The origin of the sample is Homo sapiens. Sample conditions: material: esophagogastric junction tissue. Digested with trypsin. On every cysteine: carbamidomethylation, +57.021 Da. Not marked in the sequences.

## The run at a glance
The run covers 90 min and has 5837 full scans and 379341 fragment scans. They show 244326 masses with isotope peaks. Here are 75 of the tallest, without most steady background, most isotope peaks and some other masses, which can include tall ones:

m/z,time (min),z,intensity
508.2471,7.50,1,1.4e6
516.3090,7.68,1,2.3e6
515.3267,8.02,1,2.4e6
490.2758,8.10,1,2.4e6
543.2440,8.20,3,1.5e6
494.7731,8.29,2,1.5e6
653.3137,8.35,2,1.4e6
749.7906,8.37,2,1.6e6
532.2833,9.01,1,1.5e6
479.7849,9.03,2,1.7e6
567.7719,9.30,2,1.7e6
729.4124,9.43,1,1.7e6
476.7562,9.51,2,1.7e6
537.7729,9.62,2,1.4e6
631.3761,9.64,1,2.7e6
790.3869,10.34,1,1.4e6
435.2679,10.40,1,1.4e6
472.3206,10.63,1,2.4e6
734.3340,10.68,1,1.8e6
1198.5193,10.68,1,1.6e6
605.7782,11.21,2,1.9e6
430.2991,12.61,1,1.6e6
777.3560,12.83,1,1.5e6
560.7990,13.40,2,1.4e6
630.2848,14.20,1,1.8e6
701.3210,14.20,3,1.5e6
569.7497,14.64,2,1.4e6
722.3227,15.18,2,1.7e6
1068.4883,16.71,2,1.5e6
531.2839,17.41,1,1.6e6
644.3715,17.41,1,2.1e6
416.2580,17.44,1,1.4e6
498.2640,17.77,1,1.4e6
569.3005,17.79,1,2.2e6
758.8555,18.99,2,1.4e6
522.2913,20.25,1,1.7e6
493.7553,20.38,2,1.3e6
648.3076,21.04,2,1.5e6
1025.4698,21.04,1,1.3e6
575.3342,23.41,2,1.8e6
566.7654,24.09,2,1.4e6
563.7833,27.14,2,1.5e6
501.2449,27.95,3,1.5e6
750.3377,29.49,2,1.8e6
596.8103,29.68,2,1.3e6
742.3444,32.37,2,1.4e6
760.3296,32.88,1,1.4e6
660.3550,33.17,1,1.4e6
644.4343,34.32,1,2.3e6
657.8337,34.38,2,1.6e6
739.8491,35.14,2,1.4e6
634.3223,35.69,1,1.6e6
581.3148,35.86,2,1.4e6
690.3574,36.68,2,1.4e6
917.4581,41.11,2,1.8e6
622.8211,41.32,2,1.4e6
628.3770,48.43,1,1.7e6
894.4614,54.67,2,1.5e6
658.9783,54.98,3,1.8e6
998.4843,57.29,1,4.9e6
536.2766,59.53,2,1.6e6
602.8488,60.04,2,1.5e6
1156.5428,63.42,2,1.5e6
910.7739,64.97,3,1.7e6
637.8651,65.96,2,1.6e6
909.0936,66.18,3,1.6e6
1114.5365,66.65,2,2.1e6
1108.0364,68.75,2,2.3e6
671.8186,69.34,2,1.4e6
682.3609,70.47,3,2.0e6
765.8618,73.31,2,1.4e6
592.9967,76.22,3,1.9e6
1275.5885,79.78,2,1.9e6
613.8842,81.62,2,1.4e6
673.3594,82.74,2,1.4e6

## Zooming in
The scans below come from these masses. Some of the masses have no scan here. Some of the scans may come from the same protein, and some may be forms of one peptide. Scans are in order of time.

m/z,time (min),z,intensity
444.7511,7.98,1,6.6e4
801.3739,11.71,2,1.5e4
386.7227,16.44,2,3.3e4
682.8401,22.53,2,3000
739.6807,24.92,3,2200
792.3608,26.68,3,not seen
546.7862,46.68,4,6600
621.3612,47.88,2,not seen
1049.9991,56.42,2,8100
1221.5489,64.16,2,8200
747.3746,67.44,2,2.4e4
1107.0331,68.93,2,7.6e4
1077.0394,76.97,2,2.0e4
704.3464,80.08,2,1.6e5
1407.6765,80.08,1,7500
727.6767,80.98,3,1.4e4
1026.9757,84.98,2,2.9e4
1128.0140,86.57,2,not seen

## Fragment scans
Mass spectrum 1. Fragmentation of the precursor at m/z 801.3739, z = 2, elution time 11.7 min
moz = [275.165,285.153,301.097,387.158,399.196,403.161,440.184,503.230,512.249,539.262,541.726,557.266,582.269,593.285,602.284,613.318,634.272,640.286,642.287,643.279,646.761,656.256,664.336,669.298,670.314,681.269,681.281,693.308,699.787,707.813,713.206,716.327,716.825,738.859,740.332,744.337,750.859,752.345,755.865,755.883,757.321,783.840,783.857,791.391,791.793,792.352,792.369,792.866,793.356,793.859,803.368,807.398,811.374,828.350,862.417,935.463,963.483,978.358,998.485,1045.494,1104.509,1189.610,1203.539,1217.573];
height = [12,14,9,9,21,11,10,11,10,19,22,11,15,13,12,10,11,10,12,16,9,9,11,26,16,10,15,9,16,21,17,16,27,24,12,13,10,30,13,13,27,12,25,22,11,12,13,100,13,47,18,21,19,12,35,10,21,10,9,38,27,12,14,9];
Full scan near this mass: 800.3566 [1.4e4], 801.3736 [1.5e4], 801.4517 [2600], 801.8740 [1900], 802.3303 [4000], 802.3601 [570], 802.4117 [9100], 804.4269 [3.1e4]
Ranking:
1. VANNTGPHAASCFGAK	99%
Source protein: Catenin delta-1 (CTNND1, O60716)
Fragment annotation: {"792.866": "prec-NH3²⁺", "1045.494": "y10", "862.417": "b9", "716.825": "y14²⁺ M+1", "669.298": "y6", "791.391": "b8", "707.813": "y14-NH3²⁺", "399.196": "b4", "539.262": "b6-H2O", "811.374": "y8", "716.327": "y14²⁺", "582.269": "y5", "1203.539": "y12", "285.153": "b3", "793.356": "y8-H2O", "593.285": "y12-H2O²⁺", "792.369": "prec-H2O²⁺", "602.284": "y12²⁺", "740.332": "y7", "557.266": "b6", "387.158": "int. NNTG"}

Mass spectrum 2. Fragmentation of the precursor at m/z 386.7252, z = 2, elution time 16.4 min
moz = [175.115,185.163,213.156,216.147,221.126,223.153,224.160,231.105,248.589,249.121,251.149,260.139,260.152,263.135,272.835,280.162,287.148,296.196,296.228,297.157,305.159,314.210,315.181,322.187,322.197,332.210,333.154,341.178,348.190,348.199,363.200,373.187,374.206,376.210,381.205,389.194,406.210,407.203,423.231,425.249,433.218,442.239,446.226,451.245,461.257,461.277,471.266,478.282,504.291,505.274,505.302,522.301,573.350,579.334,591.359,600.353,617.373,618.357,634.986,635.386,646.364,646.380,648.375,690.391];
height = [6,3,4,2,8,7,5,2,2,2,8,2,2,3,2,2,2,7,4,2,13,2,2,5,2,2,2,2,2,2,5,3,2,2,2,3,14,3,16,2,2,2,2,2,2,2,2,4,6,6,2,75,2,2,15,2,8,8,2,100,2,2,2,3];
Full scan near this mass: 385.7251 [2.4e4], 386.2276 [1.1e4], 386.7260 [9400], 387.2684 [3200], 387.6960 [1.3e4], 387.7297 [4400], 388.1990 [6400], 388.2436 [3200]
Ranking:
1. HLPLVGH	45%
2. HPLLVGH	10%
Two adjacent residues could be the other way round.
Fragment annotation for the first candidate: {"635.386": "y6", "522.301": "y5", "617.373": "b6", "251.149": "b2", "223.153": "a2", "425.249": "y4", "348.199": "b3"}

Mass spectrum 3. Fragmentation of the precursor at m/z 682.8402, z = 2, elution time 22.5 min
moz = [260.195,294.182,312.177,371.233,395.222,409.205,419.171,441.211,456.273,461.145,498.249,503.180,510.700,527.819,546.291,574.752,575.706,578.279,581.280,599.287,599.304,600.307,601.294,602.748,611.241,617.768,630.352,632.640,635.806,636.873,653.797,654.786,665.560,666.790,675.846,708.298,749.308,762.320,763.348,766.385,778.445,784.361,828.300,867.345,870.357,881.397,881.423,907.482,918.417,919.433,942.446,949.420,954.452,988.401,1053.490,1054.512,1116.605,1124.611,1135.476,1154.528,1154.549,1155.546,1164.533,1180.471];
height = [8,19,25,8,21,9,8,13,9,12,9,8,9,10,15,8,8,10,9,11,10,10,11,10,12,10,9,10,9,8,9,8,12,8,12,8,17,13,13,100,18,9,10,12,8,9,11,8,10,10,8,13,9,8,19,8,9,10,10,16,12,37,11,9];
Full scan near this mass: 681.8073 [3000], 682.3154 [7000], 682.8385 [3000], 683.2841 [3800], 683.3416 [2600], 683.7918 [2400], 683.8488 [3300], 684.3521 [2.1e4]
Ranking:
1. PLTTADPIDEHR	55%
Source protein: Kinesin-like protein KIF2A (KIF2A, O00139), if the peptide is right
Fragment annotation: {"766.385": "y6", "312.177": "y2", "395.222": "b4-H2O", "294.182": "b3-H2O", "1053.490": "b10", "441.211": "y7²⁺", "1154.549": "y10", "881.423": "y7", "599.304": "b6"}

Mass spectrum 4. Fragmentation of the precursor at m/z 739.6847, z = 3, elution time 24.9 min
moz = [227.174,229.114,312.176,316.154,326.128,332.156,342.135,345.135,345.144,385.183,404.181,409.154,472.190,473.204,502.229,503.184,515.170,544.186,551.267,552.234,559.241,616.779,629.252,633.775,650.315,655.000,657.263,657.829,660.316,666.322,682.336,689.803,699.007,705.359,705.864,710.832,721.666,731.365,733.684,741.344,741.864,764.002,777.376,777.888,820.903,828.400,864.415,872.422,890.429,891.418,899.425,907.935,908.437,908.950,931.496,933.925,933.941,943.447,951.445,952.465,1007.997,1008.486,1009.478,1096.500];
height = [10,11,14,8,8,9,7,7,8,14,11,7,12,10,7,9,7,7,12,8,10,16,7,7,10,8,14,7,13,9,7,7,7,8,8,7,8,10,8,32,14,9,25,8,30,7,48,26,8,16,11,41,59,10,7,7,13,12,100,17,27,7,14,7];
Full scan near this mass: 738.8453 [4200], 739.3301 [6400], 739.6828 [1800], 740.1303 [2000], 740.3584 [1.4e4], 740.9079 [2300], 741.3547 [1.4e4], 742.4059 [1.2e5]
Ranking:
1. SDLSSSSGSLSLSHGSSSLEHR	99%
Source protein: Rho guanine nucleotide exchange factor 10 (ARHGEF10, O15013)
Fragment annotation: {"951.445": "y19²⁺", "908.437": "y18²⁺ M+1", "864.415": "y17²⁺", "907.935": "y18²⁺", "820.903": "y16²⁺", "1007.997": "y20²⁺", "872.422": "y8", "777.376": "y15²⁺", "1009.478": "y9", "312.176": "y2", "899.425": "y18-NH3²⁺", "559.241": "b6-H2O", "733.684": "prec-H2O³⁺", "705.864": "y13²⁺ M+1", "316.154": "b3", "705.359": "y13²⁺", "1096.500": "y10"}

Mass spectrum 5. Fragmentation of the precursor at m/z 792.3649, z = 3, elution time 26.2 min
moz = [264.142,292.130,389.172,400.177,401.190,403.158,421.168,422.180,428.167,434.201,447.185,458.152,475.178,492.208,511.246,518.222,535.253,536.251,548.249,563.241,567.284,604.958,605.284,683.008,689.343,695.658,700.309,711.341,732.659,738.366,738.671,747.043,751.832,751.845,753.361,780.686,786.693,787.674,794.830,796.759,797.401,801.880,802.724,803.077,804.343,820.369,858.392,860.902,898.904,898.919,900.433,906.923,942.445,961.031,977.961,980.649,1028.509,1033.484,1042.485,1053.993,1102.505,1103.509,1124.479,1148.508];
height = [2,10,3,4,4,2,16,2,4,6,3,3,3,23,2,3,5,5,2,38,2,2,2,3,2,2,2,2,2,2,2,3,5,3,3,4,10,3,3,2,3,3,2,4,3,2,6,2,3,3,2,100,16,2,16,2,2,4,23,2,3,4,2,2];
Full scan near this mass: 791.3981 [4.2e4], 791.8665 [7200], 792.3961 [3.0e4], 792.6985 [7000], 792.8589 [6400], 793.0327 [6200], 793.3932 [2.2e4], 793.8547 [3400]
Ranking:
1. YQEAAPNVANNTGPHAASCFGAK	90%
Source protein: Catenin delta-1 (CTNND1, O60716)
Fragment annotation: {"906.923": "y18²⁺", "563.241": "b5", "1042.485": "y21²⁺", "492.208": "b4", "977.961": "y20²⁺", "421.168": "b3", "942.445": "y19²⁺", "786.693": "prec-NH3³⁺", "292.130": "b2", "858.392": "y17²⁺", "535.253": "a5", "1033.484": "y21-H2O²⁺", "475.178": "b4-NH3", "751.845": "y15²⁺", "1102.505": "y11", "403.158": "b3-H2O"}

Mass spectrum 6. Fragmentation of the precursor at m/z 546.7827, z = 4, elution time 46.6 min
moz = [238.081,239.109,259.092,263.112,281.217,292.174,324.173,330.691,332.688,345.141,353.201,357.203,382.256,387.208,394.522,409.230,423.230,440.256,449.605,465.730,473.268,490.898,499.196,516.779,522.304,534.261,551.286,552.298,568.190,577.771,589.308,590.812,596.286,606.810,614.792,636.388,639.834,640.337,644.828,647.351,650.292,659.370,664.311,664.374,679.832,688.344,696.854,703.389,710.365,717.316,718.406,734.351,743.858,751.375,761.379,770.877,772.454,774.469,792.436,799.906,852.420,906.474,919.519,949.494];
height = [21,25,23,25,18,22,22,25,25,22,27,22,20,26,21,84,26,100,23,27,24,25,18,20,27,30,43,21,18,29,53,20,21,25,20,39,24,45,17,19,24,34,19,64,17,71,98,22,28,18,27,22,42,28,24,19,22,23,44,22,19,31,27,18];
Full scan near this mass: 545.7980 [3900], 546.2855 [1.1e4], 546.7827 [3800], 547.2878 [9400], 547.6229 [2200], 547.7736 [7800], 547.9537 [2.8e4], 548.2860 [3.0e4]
Ranking:
1. THLAQLQNTEEFLHLPHR	99%
Source protein: Kelch repeat and BTB domain-containing protein 4 (KBTBD4, Q9NVX7)
Fragment annotation: {"696.854": "y11²⁺", "409.230": "y3", "688.344": "y11-NH3²⁺", "664.374": "b6", "589.308": "y9²⁺", "792.436": "b7", "551.286": "b5", "659.370": "y5", "906.474": "b8", "534.261": "b5-NH3", "919.519": "y7", "522.304": "y4", "423.230": "b4", "239.109": "b2", "332.688": "b6²⁺", "639.834": "y10²⁺", "259.092": "int. EE", "772.454": "y6", "324.173": "b6-NH3²⁺", "345.141": "int. NTE", "647.351": "b6-NH3"}

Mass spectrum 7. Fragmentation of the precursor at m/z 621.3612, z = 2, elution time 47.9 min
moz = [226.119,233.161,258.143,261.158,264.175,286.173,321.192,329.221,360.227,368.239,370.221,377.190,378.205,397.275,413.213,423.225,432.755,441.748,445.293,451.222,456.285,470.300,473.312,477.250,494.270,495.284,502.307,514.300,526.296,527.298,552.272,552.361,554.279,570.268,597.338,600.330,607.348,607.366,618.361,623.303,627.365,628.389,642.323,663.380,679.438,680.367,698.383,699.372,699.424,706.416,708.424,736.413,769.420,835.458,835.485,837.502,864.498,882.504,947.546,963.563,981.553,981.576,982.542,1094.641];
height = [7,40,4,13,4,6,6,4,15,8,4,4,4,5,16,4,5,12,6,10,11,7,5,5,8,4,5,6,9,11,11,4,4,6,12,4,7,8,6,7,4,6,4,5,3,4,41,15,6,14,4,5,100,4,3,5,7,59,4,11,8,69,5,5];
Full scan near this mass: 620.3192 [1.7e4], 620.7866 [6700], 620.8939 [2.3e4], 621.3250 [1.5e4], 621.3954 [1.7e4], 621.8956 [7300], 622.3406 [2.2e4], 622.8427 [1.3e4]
Ranking:
1. FIVLATALHEK	99%
Source protein: Rho guanine nucleotide exchange factor 10 (ARHGEF10, O15013)
Fragment annotation: {"769.420": "y7", "981.576": "y9", "882.504": "y8", "698.383": "y6", "233.161": "a2", "413.213": "y3", "360.227": "b3", "261.158": "b2", "597.338": "y5", "441.748": "y8²⁺", "963.563": "y9-H2O", "526.296": "y4", "864.498": "y8-H2O", "473.312": "b4", "432.755": "y8-H2O²⁺", "1094.641": "y10", "680.367": "y6-H2O", "258.143": "y2-H2O"}

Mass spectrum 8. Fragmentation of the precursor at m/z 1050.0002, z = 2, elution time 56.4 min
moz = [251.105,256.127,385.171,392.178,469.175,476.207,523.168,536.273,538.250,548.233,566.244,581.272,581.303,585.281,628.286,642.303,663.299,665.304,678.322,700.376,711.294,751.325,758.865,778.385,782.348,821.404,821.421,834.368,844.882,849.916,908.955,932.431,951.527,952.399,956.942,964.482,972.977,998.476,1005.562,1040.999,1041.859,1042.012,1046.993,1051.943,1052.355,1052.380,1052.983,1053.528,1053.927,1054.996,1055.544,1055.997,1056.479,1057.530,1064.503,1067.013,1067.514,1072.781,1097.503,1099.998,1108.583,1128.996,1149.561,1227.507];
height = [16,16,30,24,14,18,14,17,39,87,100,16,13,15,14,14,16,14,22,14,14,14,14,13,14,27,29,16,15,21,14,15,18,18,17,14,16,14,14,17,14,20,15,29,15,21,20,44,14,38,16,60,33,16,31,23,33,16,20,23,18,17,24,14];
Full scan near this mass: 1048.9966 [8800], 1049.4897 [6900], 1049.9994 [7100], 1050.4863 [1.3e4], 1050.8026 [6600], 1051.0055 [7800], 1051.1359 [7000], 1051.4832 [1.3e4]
Ranking:
1. EVSSYPSTVGAEAQEEFLR	60%
Source protein: DNA fragmentation factor subunit beta (DFFB, O76075), if the peptide is right
Fragment annotation: {"566.244": "b5", "548.233": "b5-H2O", "538.250": "y9-NH3²⁺", "385.171": "b4-H2O", "821.421": "y6", "1149.561": "y10", "1040.999": "prec-H2O²⁺", "663.299": "b6", "932.431": "b9-H2O", "758.865": "y14-NH3²⁺"}

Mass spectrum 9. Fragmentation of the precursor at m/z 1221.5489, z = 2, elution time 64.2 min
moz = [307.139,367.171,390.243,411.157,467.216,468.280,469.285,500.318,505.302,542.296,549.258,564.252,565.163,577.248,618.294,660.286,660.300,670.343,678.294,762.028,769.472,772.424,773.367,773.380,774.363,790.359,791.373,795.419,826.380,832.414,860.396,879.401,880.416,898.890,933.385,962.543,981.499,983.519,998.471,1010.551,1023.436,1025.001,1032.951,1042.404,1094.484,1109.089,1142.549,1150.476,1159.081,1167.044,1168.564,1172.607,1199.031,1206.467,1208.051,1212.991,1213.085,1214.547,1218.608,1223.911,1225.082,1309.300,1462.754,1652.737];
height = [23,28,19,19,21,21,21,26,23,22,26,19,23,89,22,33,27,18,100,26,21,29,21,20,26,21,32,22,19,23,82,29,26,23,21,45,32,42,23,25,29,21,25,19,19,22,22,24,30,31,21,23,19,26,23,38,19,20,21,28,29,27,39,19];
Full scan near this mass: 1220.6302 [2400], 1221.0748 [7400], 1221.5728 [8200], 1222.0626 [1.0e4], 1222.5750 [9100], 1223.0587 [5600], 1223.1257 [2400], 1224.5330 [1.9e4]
Ranking: unknown

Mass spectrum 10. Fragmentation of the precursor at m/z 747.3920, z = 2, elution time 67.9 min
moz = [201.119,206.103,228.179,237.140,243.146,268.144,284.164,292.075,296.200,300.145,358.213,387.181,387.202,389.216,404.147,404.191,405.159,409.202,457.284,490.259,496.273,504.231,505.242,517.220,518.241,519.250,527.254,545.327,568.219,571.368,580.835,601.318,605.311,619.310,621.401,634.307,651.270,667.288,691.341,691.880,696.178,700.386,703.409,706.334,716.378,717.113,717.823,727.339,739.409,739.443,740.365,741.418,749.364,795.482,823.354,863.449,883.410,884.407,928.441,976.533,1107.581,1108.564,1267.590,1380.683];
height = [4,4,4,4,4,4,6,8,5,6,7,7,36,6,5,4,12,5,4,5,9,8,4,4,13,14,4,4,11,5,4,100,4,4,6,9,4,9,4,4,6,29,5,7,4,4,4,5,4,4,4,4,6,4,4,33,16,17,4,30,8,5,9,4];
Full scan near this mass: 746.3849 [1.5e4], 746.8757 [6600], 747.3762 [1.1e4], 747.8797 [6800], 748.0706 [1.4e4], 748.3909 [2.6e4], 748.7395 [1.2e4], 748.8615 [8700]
Ranking:
1. ILCMLYVPVEEK	99%
Source protein: Rho guanine nucleotide exchange factor 10 (ARHGEF10, O15013)
Fragment annotation: {"601.318": "y5", "387.202": "b3", "863.449": "y7", "976.533": "y8", "700.386": "y6", "518.241": "b4", "405.159": "int. LCM", "634.307": "y10²⁺", "1267.590": "y10", "1107.581": "y9", "292.075": "int. CM", "387.181": "y3-H2O", "1380.683": "y11"}

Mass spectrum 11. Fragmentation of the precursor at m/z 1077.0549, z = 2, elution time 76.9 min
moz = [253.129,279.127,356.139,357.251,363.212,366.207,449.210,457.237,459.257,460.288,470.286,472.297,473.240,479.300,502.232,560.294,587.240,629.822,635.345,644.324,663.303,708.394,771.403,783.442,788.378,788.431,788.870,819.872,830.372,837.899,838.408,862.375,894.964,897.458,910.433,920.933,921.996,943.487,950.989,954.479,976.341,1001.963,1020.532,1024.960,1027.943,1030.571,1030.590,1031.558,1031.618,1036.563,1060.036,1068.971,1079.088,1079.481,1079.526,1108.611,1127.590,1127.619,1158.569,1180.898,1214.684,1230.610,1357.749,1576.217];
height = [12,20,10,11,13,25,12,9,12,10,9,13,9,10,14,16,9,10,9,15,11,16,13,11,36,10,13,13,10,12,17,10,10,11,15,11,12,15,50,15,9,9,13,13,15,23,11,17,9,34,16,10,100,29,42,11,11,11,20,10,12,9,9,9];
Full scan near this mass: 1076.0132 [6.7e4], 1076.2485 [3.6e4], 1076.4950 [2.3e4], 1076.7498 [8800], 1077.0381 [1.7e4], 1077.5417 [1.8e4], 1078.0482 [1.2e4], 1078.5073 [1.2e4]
Ranking:
1. MEIVDHALHALTDEVIIPH	60%
Source protein: Catenin delta-1 (CTNND1, O60716), if the peptide is right
Fragment annotation: {"950.989": "b17²⁺", "788.378": "b14²⁺", "1036.563": "y9", "366.207": "y3", "838.408": "b15²⁺ M+1", "837.899": "b15²⁺", "253.129": "y2", "479.300": "y4", "1230.610": "b11", "473.240": "b4", "1357.749": "y12"}

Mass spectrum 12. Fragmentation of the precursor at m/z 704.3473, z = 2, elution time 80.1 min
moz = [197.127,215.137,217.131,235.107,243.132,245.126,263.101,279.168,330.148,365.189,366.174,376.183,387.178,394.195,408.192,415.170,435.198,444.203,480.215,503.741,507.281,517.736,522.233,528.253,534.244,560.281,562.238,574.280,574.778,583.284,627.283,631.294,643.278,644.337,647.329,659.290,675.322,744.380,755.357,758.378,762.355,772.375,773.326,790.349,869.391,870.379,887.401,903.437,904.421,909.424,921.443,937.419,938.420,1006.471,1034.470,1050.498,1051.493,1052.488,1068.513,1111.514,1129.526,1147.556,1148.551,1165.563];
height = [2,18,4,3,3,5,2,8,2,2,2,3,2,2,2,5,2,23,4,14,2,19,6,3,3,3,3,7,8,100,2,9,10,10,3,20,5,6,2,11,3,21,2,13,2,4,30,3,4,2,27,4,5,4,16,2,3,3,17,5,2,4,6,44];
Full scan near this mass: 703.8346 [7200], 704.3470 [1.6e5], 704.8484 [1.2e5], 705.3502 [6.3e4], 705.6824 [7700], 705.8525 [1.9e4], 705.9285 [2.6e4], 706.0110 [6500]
Ranking:
1. EIPFYNHLDFI	99%
Source protein: Gastric triacylglycerol lipase (LIPF, P07098)
Fragment annotation: {"583.284": "y9²⁺", "1165.563": "y9", "921.443": "y7", "772.375": "int. PFYNHL", "659.290": "int. PFYNH", "215.137": "a2", "1068.513": "y8", "758.378": "y6", "644.337": "y5", "279.168": "y2", "574.778": "y9-H2O²⁺ M+1", "574.280": "y9-H2O²⁺", "522.233": "int. PFYN", "245.126": "int. PF", "1111.514": "b9-H2O", "415.170": "int. YNH", "217.131": "int. PF-CO", "480.215": "int. NHLD", "904.421": "y7-NH3", "1147.556": "y9-H2O", "562.238": "int. FYNH", "528.253": "int. YNHL", "243.132": "b2", "1052.488": "y8-H2O M+2", "235.107": "int. DF-CO", "376.183": "y3-H2O", "1051.493": "y8-H2O M+1", "903.437": "y7-H2O", "1129.526": "b9", "263.101": "int. DF", "365.189": "int. NHL", "394.195": "y3", "1050.498": "y8-H2O", "408.192": "int. PFY", "366.174": "int. HLD", "507.281": "y4"}

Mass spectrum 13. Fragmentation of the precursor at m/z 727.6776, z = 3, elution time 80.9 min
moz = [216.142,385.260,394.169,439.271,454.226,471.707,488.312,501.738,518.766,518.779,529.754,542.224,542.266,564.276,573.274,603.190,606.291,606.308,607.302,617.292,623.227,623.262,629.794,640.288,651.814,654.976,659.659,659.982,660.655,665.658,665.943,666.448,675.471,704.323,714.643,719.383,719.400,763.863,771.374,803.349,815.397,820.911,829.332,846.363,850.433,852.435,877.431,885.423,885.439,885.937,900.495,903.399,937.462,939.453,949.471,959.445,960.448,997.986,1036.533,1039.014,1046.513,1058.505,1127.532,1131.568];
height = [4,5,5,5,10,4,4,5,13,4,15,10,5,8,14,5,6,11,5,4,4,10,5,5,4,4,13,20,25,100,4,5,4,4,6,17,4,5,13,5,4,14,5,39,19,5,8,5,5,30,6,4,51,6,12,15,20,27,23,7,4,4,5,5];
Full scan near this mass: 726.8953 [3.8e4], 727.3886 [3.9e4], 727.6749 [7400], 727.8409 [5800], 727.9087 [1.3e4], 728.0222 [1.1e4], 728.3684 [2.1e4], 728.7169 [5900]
Ranking:
1. DAPQEVYNDIVSMISEDKK	99%
Source protein: Gastric triacylglycerol lipase (LIPF, P07098)
Fragment annotation: {"665.658": "y17³⁺", "937.462": "y8", "997.986": "y17²⁺", "1036.533": "y9", "850.433": "y7", "820.911": "y14²⁺", "518.766": "y9²⁺", "771.374": "y13²⁺", "949.471": "y16²⁺", "606.308": "y5", "454.226": "int. PQEV", "623.262": "b6-NH3", "394.169": "b4-H2O", "885.439": "y15²⁺", "803.349": "b7", "640.288": "b6", "719.400": "y6", "617.292": "int. PQEVY"}

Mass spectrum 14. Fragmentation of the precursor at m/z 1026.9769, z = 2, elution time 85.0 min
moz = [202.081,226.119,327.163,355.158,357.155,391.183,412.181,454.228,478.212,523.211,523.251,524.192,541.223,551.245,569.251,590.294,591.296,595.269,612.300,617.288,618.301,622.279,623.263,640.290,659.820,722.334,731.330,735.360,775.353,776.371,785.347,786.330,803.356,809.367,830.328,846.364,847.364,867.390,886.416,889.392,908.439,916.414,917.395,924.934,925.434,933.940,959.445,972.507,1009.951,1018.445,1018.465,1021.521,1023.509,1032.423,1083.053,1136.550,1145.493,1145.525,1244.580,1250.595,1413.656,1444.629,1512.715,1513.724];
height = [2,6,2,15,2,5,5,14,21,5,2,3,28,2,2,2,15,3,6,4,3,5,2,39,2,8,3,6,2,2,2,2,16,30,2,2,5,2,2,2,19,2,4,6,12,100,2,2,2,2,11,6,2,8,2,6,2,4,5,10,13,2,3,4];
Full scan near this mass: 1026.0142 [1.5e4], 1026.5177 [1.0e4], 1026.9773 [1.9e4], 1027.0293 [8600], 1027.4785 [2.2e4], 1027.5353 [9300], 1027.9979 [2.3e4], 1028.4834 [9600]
Relative to scan 13, this peptide measures about 128.07 Da lighter. Recurring here: scan 13's b6 and b7. Moved by the same mass, divided by the ion's charge: scan 13's y17²⁺ to 933.940 (y16²⁺ here).
Ranking:
1. DAPQEVYNDIVSMISEDK	99%
Source protein: Gastric triacylglycerol lipase (LIPF, P07098)
Fragment annotation: {"933.940": "y16²⁺", "640.290": "b6", "809.367": "y7", "541.223": "b5", "478.212": "y4", "908.439": "y8", "803.356": "b7", "591.296": "y5", "355.158": "int. PQE", "454.228": "int. PQEV", "1413.656": "y12", "925.434": "y16-NH3²⁺", "1018.465": "prec-NH3²⁺", "1250.595": "y11", "722.334": "y6", "1032.423": "b9", "226.119": "int. PQ", "924.934": "y16-H2O²⁺", "612.300": "a6", "1136.550": "y10", "1021.521": "y9", "412.181": "b4", "391.183": "y3", "1244.580": "b11", "622.279": "b6-H2O", "523.211": "b5-H2O", "1145.525": "b10", "917.395": "b8", "1513.724": "y13 M+1", "617.288": "y11-NH3²⁺", "1512.715": "y13", "524.192": "b5-NH3", "731.330": "int. PQEVYN", "623.263": "b6-NH3", "786.330": "b7-NH3", "1444.629": "b13-H2O", "785.347": "b7-H2O"}

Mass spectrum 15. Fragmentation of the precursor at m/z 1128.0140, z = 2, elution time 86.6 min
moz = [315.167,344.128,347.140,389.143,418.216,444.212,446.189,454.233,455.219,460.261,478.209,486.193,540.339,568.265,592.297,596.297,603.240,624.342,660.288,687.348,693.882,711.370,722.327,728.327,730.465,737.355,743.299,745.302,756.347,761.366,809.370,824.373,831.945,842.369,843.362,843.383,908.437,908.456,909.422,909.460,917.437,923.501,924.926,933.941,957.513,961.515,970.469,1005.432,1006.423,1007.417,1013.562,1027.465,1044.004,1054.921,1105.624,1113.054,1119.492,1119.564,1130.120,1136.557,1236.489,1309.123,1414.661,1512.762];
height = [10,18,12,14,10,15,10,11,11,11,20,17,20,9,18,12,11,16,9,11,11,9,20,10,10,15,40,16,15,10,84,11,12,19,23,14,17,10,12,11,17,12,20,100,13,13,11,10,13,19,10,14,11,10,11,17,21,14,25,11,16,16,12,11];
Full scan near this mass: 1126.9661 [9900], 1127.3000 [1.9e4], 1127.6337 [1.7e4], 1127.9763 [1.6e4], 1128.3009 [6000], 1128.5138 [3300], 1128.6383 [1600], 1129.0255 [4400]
Relative to scan 14, this peptide measures about 202.07 Da heavier. Recurring here: that scan's y4, y6, y7, y8, y10 and y16²⁺. Shifted by that mass: scan 14's b5 to 743.299 (b7 here), b6 to 842.369 (b8 here), b7 to 1005.432 (b9 here), b8 to 1119.492 (b10 here).
Ranking:
1. AMDAPQEVYNDIVSMISEDK	99%
Source protein: Gastric triacylglycerol lipase (LIPF, P07098)
Fragment annotation: {"933.941": "y16²⁺", "809.370": "y7", "743.299": "b7", "1119.492": "b10", "722.327": "y6", "478.209": "y4", "924.926": "y16-H2O²⁺", "842.369": "b8", "486.193": "b5", "908.437": "y8", "389.143": "b4", "1136.557": "y10", "824.373": "b8-H2O", "1005.432": "b9"}

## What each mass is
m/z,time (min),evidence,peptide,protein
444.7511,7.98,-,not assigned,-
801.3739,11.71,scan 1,VANNTGPHAASCFGAK,CTNND1
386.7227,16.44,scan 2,HLPLVGH (only a guess),-
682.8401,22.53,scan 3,PLTTADPIDEHR (uncertain),"KIF2A, if the peptide is right"
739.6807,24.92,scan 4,SDLSSSSGSLSLSHGSSSLEHR,ARHGEF10
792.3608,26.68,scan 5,YQEAAPNVANNTGPHAASCFGAK,CTNND1
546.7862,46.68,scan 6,THLAQLQNTEEFLHLPHR,KBTBD4
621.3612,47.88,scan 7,FIVLATALHEK,ARHGEF10
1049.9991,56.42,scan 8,EVSSYPSTVGAEAQEEFLR (uncertain),"DFFB, if the peptide is right"
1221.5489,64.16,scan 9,not assigned,-
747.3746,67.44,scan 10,ILCMLYVPVEEK,ARHGEF10
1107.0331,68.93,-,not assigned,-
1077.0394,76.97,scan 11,MEIVDHALHALTDEVIIPH (uncertain),"CTNND1, if the peptide is right"
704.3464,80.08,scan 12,EIPFYNHLDFI,LIPF
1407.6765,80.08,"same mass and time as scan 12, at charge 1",EIPFYNHLDFI,LIPF
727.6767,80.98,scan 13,DAPQEVYNDIVSMISEDKK,LIPF
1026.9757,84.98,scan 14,DAPQEVYNDIVSMISEDK,LIPF
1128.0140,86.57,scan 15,AMDAPQEVYNDIVSMISEDK,LIPF

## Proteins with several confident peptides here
- Scans 1 and 5: 2 peptides of Catenin delta-1 (CTNND1, O60716). These scans cover residues 600-622 of its 968 residues. Scan 11 may belong here too.
- Scans 4, 7 and 10: 3 peptides of Rho guanine nucleotide exchange factor 10 (ARHGEF10, O15013). These scans cover residues 957-968, 1214-1224 and 1279-1300 of its 1369 residues.
- Scans 12, 13, 14 and 15: 4 peptides of Gastric triacylglycerol lipase (LIPF, P07098). These scans cover residues 366-376 and 378-398 of its 398 residues.